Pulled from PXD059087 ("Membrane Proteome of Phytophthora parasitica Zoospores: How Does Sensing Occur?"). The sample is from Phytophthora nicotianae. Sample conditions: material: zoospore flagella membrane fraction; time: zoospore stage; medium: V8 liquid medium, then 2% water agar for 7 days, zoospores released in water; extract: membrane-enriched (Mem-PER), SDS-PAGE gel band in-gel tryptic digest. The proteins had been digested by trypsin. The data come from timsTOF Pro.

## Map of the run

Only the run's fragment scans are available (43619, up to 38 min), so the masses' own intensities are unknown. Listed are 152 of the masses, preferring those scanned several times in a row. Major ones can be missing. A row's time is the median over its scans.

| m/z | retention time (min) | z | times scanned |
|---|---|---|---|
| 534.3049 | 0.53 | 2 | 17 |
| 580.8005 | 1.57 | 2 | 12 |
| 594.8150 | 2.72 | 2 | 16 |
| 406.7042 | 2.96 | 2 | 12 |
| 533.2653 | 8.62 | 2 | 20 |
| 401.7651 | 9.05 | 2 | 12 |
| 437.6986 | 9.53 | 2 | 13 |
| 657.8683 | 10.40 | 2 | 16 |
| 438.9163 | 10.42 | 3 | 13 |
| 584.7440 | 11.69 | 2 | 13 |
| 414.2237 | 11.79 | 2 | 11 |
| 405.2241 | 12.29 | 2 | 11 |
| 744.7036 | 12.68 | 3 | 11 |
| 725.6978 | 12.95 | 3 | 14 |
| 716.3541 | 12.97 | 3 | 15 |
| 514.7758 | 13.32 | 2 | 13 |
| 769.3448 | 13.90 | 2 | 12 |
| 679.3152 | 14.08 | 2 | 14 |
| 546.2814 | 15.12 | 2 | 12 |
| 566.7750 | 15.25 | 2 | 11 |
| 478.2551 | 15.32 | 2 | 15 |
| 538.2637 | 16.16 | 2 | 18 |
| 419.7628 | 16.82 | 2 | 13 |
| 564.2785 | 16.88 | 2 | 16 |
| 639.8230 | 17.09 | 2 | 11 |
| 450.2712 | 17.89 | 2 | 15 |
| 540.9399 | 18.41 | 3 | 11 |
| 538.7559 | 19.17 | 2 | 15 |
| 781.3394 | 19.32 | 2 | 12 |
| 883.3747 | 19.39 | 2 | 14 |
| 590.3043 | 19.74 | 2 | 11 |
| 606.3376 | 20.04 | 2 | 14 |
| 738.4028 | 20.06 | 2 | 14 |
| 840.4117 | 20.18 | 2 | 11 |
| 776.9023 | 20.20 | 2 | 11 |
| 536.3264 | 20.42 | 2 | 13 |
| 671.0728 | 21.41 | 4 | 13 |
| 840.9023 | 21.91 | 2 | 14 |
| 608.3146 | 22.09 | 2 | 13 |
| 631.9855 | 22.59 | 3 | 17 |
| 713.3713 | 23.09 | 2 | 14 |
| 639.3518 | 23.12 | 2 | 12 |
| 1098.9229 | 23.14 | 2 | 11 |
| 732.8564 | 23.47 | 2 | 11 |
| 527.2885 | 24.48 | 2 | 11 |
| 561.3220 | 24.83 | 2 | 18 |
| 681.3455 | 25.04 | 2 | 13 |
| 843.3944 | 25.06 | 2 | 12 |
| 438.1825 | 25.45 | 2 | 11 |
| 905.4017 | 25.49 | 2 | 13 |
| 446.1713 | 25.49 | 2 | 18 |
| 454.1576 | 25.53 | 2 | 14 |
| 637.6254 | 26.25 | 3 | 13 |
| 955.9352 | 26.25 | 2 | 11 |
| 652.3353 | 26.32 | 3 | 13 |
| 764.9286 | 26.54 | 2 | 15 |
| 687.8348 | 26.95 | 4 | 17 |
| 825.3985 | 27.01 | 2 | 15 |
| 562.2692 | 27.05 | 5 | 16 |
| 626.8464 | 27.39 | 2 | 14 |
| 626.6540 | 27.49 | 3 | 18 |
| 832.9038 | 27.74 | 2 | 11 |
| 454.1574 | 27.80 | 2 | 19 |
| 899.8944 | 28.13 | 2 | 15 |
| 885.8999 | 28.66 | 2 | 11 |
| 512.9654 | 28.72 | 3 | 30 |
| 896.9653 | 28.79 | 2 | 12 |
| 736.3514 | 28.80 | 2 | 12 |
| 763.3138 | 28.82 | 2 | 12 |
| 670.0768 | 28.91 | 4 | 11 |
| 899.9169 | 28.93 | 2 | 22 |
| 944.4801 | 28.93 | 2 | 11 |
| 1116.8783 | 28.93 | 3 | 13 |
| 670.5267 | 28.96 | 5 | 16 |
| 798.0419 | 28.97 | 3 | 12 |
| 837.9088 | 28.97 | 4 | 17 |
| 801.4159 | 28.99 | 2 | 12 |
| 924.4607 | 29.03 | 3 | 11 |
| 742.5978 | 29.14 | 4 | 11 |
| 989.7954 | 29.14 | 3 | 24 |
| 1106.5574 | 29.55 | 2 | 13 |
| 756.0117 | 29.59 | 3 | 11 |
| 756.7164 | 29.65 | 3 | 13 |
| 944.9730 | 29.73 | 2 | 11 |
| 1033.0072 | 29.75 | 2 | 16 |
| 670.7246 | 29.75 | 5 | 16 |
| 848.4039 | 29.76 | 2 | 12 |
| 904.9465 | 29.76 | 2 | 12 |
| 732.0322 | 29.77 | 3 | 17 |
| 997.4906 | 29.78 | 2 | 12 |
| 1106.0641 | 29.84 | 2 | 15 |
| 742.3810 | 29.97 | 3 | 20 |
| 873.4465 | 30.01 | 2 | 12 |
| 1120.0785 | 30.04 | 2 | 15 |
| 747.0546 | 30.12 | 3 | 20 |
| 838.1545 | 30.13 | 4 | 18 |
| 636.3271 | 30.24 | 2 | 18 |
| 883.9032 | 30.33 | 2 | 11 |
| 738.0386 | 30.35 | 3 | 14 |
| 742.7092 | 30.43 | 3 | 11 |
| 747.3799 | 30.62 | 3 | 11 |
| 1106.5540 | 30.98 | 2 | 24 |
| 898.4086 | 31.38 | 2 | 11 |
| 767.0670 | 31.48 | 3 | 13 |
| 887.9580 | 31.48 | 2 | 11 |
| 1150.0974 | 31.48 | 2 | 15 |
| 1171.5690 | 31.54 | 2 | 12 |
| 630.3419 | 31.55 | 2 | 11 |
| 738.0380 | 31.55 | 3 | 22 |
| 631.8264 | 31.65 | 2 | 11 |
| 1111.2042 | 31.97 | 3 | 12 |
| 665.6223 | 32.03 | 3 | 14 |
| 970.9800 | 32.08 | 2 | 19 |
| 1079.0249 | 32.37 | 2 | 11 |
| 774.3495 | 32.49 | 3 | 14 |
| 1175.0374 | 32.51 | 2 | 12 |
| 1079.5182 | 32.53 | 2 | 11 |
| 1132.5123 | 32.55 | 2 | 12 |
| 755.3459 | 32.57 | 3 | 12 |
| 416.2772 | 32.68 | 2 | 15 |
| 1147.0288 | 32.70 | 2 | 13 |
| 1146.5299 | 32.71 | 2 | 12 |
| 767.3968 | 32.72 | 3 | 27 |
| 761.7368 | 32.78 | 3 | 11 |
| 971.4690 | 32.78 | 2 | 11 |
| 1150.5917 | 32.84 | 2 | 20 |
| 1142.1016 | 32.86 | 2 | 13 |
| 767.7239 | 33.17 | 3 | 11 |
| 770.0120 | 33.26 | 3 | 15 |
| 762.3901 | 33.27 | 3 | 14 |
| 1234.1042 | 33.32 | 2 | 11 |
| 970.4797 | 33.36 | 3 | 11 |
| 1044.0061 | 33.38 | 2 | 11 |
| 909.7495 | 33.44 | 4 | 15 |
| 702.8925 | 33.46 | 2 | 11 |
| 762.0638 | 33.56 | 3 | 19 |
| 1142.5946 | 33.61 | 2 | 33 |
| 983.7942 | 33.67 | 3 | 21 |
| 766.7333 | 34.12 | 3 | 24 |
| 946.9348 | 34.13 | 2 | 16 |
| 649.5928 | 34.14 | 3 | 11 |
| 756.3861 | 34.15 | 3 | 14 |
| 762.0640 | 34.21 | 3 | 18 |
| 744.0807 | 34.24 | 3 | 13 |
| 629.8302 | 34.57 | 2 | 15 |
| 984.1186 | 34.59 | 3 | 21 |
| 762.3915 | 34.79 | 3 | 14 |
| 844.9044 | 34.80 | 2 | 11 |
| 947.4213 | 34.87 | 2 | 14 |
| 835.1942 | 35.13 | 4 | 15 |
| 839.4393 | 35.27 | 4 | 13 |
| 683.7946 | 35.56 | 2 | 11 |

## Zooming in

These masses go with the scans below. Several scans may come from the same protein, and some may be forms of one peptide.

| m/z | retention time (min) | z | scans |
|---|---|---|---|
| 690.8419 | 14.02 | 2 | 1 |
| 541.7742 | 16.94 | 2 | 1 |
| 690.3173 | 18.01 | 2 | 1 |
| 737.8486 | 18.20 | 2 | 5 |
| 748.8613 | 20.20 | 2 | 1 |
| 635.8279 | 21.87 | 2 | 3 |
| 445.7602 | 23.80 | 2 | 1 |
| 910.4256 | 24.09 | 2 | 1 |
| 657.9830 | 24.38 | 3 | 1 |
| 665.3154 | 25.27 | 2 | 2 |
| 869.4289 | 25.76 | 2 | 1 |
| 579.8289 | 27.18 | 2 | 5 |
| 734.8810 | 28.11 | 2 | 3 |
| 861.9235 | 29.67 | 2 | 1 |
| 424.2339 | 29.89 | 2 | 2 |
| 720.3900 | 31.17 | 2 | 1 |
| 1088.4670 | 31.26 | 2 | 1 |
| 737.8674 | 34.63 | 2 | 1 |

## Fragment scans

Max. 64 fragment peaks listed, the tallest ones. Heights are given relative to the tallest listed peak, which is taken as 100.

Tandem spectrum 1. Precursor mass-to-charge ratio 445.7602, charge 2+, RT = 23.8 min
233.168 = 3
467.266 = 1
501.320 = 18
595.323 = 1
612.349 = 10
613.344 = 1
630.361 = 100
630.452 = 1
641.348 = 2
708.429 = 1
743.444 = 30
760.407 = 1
Best candidate: FIENVLR
Posterior probability: 50%
Alternative assignments: FLENVIR (50%)
These differ only by I and L, which have the same mass.
From: Histone H4 (AM587_10013327, W2NL42)
Assignments under the best match: y5 at 630.361, y6 at 743.444, y4 at 501.320, y5-H2O at 612.349, a2 at 233.168

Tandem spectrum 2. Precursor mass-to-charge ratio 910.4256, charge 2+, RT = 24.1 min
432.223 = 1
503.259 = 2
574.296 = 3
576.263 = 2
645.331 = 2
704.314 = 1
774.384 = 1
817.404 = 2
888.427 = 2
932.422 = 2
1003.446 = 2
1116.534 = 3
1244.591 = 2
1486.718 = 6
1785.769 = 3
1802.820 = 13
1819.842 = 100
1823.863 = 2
Best candidate: WFNQQLDNEAAAQER
Posterior probability: 99%
From: Uncharacterized protein (L917_14860, W2KKA6)
Assignments: p at 1819.842, y10 at 1116.534, y5 at 574.296, b6 at 817.404, y9 at 1003.446, b4 at 576.263, y11 at 1244.591, b7 at 932.422, y6 at 645.331, y8 at 888.427, y4 at 503.259, y7 at 774.384, b5 at 704.314, y3 at 432.223

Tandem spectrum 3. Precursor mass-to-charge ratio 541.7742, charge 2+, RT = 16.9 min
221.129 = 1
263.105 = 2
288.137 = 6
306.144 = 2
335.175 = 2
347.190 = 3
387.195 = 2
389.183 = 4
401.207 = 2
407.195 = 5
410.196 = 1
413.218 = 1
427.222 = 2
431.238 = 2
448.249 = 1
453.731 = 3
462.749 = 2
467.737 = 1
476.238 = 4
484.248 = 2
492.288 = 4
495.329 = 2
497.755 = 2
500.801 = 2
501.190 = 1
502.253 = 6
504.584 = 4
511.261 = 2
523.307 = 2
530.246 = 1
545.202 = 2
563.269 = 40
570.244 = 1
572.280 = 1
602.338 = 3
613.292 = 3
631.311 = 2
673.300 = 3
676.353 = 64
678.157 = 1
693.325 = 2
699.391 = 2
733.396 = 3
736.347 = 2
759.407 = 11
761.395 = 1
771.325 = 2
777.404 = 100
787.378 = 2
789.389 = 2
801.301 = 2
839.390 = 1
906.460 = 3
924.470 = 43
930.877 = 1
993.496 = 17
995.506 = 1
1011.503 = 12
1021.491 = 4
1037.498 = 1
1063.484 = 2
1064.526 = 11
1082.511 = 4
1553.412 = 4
Best candidate: ASFTLSEAEK
Posterior probability: 99%
From: Uncharacterized protein (L914_05891, W2H504)
Assignments: y7 at 777.404, y6 at 676.353, y8 at 924.470, y5 at 563.269, y9-H2O at 993.496, y9 at 1011.503, b3-H2O at 288.137, b4 at 407.195, y4 at 476.238, b4-H2O at 389.183, y3 at 347.190, y8-H2O++ at 453.731, y8-H2O at 906.460, b7 at 736.347, int. LSEA at 401.207, b3 at 306.144, b8-H2O at 789.389

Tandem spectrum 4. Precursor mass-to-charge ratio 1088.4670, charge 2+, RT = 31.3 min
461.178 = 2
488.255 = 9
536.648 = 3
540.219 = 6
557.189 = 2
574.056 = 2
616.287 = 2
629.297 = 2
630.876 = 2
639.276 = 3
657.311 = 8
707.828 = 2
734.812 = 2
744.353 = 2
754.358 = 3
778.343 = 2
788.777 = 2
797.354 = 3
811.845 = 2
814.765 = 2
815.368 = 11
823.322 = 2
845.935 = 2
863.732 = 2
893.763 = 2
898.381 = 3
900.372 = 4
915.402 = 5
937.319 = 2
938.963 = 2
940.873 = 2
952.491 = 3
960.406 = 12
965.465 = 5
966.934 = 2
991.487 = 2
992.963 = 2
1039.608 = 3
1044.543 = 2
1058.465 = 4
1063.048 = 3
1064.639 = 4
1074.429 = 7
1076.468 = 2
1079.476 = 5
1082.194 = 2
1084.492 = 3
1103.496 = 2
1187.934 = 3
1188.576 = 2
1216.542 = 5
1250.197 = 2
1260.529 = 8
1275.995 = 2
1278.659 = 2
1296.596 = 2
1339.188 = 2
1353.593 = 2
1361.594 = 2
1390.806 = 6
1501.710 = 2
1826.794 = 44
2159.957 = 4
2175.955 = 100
Best candidate: ENWQVSATWNPDMEPDTR
Posterior probability: 90%
From: glycerol kinase (AM587_10012998, A0A0W8D2E6)
Assignments: p at 2175.955, y8 at 960.406, b7 at 815.368, y4 at 488.255, y10 at 1260.529, b5 at 657.311, b4-H2O at 540.219, p-H2O++ at 1079.476, b10 at 1216.542, b9-H2O at 1084.492, b5-H2O at 639.276, b7-H2O at 797.354, y11 at 1361.594, y16++ at 966.934

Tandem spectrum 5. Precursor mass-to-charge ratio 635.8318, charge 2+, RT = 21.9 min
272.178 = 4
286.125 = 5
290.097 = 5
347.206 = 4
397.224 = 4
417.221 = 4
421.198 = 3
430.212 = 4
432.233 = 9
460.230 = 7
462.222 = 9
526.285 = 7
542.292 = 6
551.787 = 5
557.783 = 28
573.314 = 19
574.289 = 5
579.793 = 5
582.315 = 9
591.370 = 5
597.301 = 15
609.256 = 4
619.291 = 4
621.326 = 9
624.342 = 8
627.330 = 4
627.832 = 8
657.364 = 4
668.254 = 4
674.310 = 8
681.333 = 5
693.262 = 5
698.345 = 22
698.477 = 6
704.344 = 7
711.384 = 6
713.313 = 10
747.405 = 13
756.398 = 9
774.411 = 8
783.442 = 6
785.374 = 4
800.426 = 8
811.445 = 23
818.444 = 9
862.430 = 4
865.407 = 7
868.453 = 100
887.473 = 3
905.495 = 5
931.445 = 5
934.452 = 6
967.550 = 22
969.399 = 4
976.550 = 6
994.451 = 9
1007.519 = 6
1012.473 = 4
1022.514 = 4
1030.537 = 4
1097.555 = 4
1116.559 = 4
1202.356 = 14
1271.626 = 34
Best candidate: GVM[Oxidation]VGLTSYATR
Posterior probability: 99%
From: glycerol kinase (AM587_10012998, A0A0W8D2E6)
Assignments: y8 at 868.453, y10++ at 557.783, y7 at 811.445, y6 at 698.345, b6 at 573.314, y5 at 597.301, a5 at 432.233, b5 at 460.230, y6-NH3 at 681.333, b3-H2O at 286.125, int. M[Oxidation]VGL at 417.221, y3 at 347.206

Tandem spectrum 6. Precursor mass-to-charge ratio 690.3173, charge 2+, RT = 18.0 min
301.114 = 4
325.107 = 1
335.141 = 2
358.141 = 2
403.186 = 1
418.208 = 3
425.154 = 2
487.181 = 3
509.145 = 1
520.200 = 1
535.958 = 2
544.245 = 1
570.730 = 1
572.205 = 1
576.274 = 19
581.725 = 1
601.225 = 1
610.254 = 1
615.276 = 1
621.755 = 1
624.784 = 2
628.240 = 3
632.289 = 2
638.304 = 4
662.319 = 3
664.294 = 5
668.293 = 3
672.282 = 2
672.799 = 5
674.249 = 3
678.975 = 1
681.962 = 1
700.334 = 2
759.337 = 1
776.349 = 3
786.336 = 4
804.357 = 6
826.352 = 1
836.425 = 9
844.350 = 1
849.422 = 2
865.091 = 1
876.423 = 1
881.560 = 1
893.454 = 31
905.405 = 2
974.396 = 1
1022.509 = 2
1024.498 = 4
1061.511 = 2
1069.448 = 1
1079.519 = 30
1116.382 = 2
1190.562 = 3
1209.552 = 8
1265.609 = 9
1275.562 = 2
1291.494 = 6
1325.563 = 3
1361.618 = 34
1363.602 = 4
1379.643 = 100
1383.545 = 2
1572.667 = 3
Best candidate: NGEGEGFLGTGADR
Posterior probability: 90%
From: glycerol kinase (AM587_10012998, A0A0W8D2E6)
Assignments: y9 at 893.454, y11 at 1079.519, y6 at 576.274, y8 at 836.425, y13 at 1265.609, b8 at 804.357, b3 at 301.114, b8-H2O at 786.336, b7-NH3 at 674.249, y4 at 418.208, b5 at 487.181, y12-H2O at 1190.562, y13-NH3++ at 624.784, b4 at 358.141, y10 at 1022.509, y11-H2O at 1061.511, y9-NH3 at 876.423, b9-NH3 at 844.350

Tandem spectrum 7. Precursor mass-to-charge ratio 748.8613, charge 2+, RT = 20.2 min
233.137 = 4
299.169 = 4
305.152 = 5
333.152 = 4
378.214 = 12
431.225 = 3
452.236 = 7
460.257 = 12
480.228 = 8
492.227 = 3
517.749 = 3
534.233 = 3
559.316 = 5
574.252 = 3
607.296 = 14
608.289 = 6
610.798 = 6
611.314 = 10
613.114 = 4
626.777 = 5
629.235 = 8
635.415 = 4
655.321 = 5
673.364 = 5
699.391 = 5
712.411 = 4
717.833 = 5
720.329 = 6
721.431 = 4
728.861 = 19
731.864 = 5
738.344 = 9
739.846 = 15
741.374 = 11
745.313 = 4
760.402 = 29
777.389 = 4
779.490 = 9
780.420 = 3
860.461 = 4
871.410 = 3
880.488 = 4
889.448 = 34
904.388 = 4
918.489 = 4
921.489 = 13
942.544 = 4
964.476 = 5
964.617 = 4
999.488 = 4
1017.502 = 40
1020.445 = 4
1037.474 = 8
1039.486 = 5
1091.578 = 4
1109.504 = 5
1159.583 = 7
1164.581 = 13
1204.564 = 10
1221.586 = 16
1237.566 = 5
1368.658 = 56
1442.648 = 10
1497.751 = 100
Best candidate: GAFGFQESNVANQK
Posterior probability: 99%
From: 1,3-beta-glucan synthase (L915_13679, W2GER1)
Assignments: y12 at 1368.658, y9 at 1017.502, y8 at 889.448, y7 at 760.402, y11 at 1221.586, p-H2O++ at 739.846, y10 at 1164.581, y4 at 460.257, y11-NH3 at 1204.564, b5 at 480.228, b10 at 1037.474, b6 at 608.289, y5 at 559.316, y6 at 673.364, y9-H2O at 999.488, b10-NH3 at 1020.445, b4 at 333.152, y8-H2O at 871.410

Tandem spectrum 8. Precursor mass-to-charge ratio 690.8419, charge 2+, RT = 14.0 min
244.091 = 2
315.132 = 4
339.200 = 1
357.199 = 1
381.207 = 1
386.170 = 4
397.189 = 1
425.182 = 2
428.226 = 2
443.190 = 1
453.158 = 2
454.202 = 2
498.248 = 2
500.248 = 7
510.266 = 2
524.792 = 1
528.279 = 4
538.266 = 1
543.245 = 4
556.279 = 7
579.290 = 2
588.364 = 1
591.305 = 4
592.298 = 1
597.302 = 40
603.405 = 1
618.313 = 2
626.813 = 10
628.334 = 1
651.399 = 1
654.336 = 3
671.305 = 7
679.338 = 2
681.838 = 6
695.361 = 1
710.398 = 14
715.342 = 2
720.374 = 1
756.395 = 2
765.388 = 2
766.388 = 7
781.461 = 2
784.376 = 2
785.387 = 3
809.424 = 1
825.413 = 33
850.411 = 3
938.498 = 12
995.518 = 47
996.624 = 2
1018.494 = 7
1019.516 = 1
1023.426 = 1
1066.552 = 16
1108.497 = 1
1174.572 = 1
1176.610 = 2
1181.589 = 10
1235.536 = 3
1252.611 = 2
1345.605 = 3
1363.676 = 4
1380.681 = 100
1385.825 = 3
Best candidate: GAADAGLDIPHSEK
Posterior probability: 99%
From: 60S ribosomal protein L5 (AM587_10013706, A0A0W8BPY4)
Assignments: p at 1380.681, y9 at 995.518, y5 at 597.302, y7 at 825.413, y10 at 1066.552, y8 at 938.498, y12++ at 626.813, y11 at 1181.589, y4 at 500.248, b7 at 556.279, b11 at 1018.494, b9-H2O at 766.388, b8 at 671.305, p-H2O++ at 681.838, b5 at 386.170, y11++ at 591.305, b4 at 315.132, a7 at 528.279, a9 at 756.395, y12 at 1252.611, y5-H2O at 579.290, b6-H2O at 425.182, b9 at 784.376, b7-H2O at 538.266, b6 at 443.190

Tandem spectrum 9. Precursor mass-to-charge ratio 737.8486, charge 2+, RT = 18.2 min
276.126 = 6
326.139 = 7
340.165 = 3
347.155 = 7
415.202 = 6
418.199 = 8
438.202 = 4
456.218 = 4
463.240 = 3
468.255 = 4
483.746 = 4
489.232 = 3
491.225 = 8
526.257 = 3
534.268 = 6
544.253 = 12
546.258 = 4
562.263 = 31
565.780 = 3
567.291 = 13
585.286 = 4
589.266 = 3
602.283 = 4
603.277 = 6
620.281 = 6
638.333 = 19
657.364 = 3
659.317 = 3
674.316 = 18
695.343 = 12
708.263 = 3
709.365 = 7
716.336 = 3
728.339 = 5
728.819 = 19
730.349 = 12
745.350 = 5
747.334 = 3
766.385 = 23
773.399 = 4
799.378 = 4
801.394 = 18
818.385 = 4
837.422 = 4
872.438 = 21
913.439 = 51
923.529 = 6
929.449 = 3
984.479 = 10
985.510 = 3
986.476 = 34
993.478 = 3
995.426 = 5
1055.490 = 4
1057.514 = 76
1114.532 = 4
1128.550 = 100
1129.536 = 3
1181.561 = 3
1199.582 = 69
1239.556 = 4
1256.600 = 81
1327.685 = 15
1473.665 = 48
Best candidate: none found

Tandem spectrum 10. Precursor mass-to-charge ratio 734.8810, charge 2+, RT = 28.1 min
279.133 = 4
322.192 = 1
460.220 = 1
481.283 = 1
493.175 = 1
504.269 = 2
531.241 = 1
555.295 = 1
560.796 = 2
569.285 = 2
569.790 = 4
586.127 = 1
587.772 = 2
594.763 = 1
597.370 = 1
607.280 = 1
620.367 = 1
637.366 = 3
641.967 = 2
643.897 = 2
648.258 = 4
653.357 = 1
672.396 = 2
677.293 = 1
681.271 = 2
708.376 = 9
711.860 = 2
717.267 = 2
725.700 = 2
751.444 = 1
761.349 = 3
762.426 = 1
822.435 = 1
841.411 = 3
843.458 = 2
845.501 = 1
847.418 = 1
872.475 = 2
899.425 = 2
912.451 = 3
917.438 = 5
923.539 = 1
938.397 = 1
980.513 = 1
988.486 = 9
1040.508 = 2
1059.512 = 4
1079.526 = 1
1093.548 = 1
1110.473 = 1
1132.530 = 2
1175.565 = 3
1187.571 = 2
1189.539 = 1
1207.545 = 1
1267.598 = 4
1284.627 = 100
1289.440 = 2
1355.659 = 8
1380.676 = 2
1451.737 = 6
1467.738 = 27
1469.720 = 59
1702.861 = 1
Best candidate: LAPQAAGVIHTDFE
Posterior probability: 99%
From: Obg-like ATPase 1 (L917_13440, W2KQH9)
Assignments: y12 at 1284.627, y9 at 988.486, y13 at 1355.659, y8 at 917.438, y10 at 1059.512, y5 at 648.258, y12-NH3 at 1267.598, y6 at 761.349, y8-H2O at 899.425, y11 at 1187.571, b5 at 481.283

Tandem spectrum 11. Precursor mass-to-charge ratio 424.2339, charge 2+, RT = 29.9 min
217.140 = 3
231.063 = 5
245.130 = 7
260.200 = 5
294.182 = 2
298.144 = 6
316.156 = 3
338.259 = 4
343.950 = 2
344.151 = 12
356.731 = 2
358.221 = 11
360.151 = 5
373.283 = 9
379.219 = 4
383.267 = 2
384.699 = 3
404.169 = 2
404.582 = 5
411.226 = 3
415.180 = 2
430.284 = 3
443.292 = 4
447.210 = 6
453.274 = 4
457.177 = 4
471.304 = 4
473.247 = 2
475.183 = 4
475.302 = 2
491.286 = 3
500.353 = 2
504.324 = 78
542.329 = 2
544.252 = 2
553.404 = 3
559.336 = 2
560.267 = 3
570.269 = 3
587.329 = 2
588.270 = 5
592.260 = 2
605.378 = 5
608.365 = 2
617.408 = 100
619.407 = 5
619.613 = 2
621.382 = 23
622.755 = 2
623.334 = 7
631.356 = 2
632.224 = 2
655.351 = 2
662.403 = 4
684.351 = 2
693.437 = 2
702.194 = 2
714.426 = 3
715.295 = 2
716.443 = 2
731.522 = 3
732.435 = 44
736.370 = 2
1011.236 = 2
Best candidate: no confident match

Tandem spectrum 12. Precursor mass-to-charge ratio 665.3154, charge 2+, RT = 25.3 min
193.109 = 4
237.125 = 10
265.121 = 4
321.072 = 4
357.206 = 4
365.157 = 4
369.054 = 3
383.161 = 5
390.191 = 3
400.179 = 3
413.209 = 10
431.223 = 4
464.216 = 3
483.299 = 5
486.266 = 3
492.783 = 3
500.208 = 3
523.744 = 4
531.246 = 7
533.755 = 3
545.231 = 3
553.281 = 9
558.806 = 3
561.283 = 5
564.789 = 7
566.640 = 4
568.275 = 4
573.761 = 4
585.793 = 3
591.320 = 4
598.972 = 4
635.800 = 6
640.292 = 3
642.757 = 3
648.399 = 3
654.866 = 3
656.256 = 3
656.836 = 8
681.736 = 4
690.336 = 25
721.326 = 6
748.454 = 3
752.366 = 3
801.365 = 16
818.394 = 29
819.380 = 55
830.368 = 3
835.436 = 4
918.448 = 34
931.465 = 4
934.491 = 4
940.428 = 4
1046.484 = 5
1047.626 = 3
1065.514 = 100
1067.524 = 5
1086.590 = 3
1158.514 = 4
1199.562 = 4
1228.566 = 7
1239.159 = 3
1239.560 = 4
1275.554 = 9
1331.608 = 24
Best candidate: TYFVEEVADEK
Posterior probability: 99%
From: 60S ribosomal protein L5 (AM587_10013706, A0A0W8BPY4)
Assignments: y9 at 1065.514, y7 at 819.380, y8 at 918.448, y6 at 690.336, y7-H2O at 801.365, a2 at 237.125, y10 at 1228.566, y5 at 561.283, b2 at 265.121, b5 at 640.292

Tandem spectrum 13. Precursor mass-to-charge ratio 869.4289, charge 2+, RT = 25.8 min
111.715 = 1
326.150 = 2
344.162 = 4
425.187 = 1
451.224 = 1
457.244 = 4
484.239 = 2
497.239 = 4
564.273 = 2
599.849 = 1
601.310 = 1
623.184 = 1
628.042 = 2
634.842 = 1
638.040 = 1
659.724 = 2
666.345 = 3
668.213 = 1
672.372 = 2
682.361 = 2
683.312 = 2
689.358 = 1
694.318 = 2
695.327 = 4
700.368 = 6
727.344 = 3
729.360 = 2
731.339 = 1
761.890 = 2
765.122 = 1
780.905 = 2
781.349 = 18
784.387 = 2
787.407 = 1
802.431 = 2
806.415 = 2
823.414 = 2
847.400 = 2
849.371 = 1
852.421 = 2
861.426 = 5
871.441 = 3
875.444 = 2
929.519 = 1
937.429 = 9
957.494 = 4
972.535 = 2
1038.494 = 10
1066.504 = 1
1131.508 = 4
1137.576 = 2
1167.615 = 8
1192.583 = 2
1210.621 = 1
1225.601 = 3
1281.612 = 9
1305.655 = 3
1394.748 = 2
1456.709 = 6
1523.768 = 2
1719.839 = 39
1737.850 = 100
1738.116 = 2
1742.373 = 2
Best candidate: QSQLGSVTGVSGADFER
Posterior probability: 99%
From: 1,3-beta-glucan synthase (L915_13679, W2GER1)
Assignments: p at 1737.850, y7 at 781.349, y10 at 1038.494, y13 at 1281.612, y9 at 937.429, b7 at 700.368, b10 at 957.494, b3 at 344.162, b4 at 457.244, b5-NH3 at 497.239, b8-NH3 at 784.387, y15++ at 761.890, a7 at 672.372, y11 at 1137.576, b3-H2O at 326.150, b7-H2O at 682.361, y6 at 694.318, y3 at 451.224

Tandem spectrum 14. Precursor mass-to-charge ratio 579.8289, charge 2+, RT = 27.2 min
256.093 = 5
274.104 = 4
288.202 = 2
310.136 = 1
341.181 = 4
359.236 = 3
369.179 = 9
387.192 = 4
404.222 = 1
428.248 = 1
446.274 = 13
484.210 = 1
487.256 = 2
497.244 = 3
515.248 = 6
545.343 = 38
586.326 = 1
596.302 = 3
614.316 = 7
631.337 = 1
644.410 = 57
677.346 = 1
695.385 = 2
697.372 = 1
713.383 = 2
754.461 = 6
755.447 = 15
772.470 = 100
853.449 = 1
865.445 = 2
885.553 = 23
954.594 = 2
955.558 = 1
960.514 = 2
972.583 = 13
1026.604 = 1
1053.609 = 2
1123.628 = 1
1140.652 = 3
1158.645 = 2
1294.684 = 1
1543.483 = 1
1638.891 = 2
Best candidate: no confident match

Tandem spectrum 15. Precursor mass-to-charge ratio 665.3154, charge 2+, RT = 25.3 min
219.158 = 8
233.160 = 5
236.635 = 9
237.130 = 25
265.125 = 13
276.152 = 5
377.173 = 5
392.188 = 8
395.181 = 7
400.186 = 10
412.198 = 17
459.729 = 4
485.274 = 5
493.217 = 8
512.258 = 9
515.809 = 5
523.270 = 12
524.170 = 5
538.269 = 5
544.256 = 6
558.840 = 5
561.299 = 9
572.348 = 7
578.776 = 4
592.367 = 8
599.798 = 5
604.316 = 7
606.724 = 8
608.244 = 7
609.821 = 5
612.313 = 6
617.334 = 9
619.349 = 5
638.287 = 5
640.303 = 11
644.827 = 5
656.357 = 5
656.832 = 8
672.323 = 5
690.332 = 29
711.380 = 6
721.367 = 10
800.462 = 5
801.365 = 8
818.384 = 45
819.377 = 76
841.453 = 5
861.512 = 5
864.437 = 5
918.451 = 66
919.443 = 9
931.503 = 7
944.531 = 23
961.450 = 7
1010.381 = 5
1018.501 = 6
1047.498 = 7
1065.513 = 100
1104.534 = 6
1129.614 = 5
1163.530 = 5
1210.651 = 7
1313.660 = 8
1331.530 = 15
The same precursor as scan 12 and at about the same time. Shared peaks include that scan's b2, b5, y6, y7, y8 and y9.
Best candidate: TYFVEEVADEK
Posterior probability: 99%
From: 60S ribosomal protein L5 (AM587_10013706, A0A0W8BPY4)
Assignments: y9 at 1065.513, y7 at 819.377, y8 at 918.451, y6 at 690.332, b2 at 265.125, b5 at 640.303, y5 at 561.299, y7-H2O at 801.365, y9-H2O at 1047.498, y5-NH3 at 544.256, y6-H2O at 672.323, y2 at 276.152, y8++ at 459.729

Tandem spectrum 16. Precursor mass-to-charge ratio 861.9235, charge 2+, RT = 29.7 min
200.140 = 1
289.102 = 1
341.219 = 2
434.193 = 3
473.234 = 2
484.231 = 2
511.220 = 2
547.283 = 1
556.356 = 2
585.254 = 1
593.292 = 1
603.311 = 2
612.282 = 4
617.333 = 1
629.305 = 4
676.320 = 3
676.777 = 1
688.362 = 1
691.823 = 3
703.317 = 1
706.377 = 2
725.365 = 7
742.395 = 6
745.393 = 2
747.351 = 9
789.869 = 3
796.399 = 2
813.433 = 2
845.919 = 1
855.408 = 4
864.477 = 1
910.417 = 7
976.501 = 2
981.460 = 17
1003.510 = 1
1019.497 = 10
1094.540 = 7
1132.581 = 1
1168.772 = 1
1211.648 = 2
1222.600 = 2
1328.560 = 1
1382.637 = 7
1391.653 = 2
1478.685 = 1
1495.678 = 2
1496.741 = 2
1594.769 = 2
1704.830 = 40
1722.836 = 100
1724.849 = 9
Best candidate: QVIC[Carbamidomethyl]QIAYAEIDGDK
Posterior probability: 99%
From: 60S ribosomal protein L5 (AM587_10013706, A0A0W8BPY4)
Assignments: p at 1722.836, y9 at 981.460, y7 at 747.351, y10 at 1094.540, y8 at 910.417, y12 at 1382.637, b6-NH3 at 725.365, b6 at 742.395, b5 at 629.305, b5-NH3 at 612.282, y6 at 676.320, y12++ at 691.823, y4 at 434.193, b3 at 341.219, b8 at 976.501, y11 at 1222.600, b7-NH3 at 796.399, b7 at 813.433, y14 at 1594.769, b4-NH3 at 484.231, y5 at 547.283, y13-NH3 at 1478.685, a2 at 200.140

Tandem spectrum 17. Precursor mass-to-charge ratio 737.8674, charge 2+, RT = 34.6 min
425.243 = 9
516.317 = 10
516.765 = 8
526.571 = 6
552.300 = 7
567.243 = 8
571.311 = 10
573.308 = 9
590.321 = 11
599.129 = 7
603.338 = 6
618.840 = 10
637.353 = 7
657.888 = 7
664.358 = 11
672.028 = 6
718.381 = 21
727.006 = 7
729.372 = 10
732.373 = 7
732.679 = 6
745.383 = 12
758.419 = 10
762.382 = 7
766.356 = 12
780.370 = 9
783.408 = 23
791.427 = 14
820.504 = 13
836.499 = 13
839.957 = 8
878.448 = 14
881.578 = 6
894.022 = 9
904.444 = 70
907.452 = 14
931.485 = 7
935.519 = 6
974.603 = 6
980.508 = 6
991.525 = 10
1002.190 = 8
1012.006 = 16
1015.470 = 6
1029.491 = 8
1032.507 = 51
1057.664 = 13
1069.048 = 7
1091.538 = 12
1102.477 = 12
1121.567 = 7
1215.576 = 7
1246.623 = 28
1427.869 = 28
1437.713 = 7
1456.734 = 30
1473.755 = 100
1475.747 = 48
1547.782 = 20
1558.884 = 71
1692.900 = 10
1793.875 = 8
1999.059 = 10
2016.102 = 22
Best candidate: LDTLQWDDDILK
Posterior probability: 90%
From: glycerol kinase (AM587_10012998, A0A0W8D2E6)
Assignments: y7 at 904.444, y8 at 1032.507, y10 at 1246.623, b9 at 1102.477, b5 at 571.311, p-NH3++ at 729.372, b4-H2O at 425.243, y5 at 603.338, y8-NH3 at 1015.470

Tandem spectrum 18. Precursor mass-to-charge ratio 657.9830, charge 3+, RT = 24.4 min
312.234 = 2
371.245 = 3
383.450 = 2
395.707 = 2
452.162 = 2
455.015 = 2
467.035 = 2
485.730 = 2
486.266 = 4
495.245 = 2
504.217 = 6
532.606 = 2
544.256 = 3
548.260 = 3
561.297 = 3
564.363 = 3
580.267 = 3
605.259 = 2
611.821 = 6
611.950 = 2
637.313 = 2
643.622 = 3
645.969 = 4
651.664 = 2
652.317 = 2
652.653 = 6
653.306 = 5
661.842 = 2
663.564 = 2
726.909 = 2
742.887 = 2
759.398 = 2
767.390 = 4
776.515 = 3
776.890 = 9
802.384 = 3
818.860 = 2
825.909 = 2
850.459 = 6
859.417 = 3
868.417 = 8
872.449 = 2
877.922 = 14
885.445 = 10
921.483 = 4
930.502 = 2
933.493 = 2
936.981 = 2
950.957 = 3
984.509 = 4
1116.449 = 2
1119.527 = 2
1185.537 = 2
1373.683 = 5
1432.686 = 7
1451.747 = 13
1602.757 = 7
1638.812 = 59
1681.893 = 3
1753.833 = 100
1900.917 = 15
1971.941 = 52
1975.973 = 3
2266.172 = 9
Best candidate: AFDSTEVTHVEGNVDPVR
Posterior probability: 99%
From: Obg-like ATPase 1 (L917_13440, W2KQH9)
Assignments: y16 at 1753.833, y15 at 1638.812, p at 1971.941, y17 at 1900.917, y8 at 885.445, y8-NH3 at 868.417, b5-H2O at 504.217, y11++ at 611.821, y4 at 486.266, y14-H2O++ at 767.390, y9 at 984.509, y17++ at 950.957, y3 at 371.245, y10++ at 561.297, b10++ at 544.256, p-NH3+++ at 652.317

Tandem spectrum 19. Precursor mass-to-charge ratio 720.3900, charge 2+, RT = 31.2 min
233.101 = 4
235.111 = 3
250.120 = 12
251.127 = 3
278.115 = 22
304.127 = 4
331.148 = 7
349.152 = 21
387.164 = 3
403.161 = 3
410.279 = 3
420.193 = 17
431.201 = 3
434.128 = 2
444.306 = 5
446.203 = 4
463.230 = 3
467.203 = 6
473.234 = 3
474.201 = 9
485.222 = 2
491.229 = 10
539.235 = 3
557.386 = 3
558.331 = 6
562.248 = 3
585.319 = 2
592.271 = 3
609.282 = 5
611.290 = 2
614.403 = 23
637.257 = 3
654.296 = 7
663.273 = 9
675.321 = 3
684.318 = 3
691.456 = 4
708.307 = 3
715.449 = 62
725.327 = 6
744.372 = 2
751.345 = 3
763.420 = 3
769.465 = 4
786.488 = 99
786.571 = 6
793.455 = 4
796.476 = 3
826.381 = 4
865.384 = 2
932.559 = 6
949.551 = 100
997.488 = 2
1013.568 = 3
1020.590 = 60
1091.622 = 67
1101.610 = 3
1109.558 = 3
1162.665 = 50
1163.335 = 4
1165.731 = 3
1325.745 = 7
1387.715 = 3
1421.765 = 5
Best candidate: NYAAAYATGLLVGR
Posterior probability: 99%
From: 60S ribosomal protein L5 (AM587_10013706, A0A0W8BPY4)
Assignments: y9 at 949.551, y8 at 786.488, y11 at 1091.622, y7 at 715.449, y10 at 1020.590, y12 at 1162.665, y6 at 614.403, b2 at 278.115, b3 at 349.152, b4 at 420.193, a2 at 250.120, b5 at 491.229, b5-NH3 at 474.201, b6 at 654.296, b3-H2O at 331.148, y13 at 1325.745, b7 at 725.327, y8-NH3 at 769.465, b8 at 826.381, a5 at 463.230, b4-NH3 at 403.161, int. YA at 235.111, b11 at 1109.558, b7-NH3 at 708.307, b6-NH3 at 637.257, y5 at 557.386, b9-H2O at 865.384

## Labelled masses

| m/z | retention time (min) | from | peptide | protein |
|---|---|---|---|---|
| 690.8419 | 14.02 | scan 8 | GAADAGLDIPHSEK | 60S ribosomal protein L5 (A0A0W8BPY4) |
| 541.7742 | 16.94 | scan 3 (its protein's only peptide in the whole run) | ASFTLSEAEK | Uncharacterized protein (W2H504) (rests on one peptide) |
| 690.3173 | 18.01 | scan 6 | NGEGEGFLGTGADR | glycerol kinase (A0A0W8D2E6) |
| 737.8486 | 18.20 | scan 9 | no label | - |
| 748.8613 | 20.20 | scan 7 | GAFGFQESNVANQK | 1,3-beta-glucan synthase (W2GER1) |
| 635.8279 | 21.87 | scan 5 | GVM[Oxidation]VGLTSYATR | glycerol kinase (A0A0W8D2E6) |
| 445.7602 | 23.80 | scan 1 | FIENVLR (I or L uncertain) | Histone H4 (W2NL42) |
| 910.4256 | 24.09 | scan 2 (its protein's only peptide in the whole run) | WFNQQLDNEAAAQER | Uncharacterized protein (W2KKA6) (rests on one peptide) |
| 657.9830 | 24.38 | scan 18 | AFDSTEVTHVEGNVDPVR | Obg-like ATPase 1 (W2KQH9) |
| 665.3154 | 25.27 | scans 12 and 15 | TYFVEEVADEK | 60S ribosomal protein L5 (A0A0W8BPY4) |
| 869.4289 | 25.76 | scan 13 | QSQLGSVTGVSGADFER | 1,3-beta-glucan synthase (W2GER1) |
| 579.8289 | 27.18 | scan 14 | no label | - |
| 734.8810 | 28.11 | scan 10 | LAPQAAGVIHTDFE | Obg-like ATPase 1 (W2KQH9) |
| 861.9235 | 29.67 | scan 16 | QVIC[Carbamidomethyl]QIAYAEIDGDK | 60S ribosomal protein L5 (A0A0W8BPY4) |
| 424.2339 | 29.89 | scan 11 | no label | - |
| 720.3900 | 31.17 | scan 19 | NYAAAYATGLLVGR | 60S ribosomal protein L5 (A0A0W8BPY4) |
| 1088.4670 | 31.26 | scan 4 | ENWQVSATWNPDMEPDTR | glycerol kinase (A0A0W8D2E6) |
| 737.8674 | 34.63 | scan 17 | LDTLQWDDDILK | glycerol kinase (A0A0W8D2E6) |

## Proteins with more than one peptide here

- Scans 4, 5, 6 and 17: 4 peptides of glycerol kinase (AM587_10012998, A0A0W8D2E6). These scans cover residues 159-172, 246-257, 414-425 and 514-531 of its 552 residues.
- Scans 7 and 13: 2 peptides of 1,3-beta-glucan synthase (L915_13679, W2GER1). These scans cover residues 148-161 and 835-851 of its 2026 residues.
- Scans 8, 12, 15, 16 and 19: 4 peptides of 60S ribosomal protein L5 (AM587_10013706, A0A0W8BPY4). These scans cover residues 59-73, 94-107, 138-148 and 174-187 of its 305 residues.
- Scans 10 and 18: 2 peptides of Obg-like ATPase 1 (L917_13440, W2KQH9). These scans cover residues 126-143 and 327-340 of its 424 residues.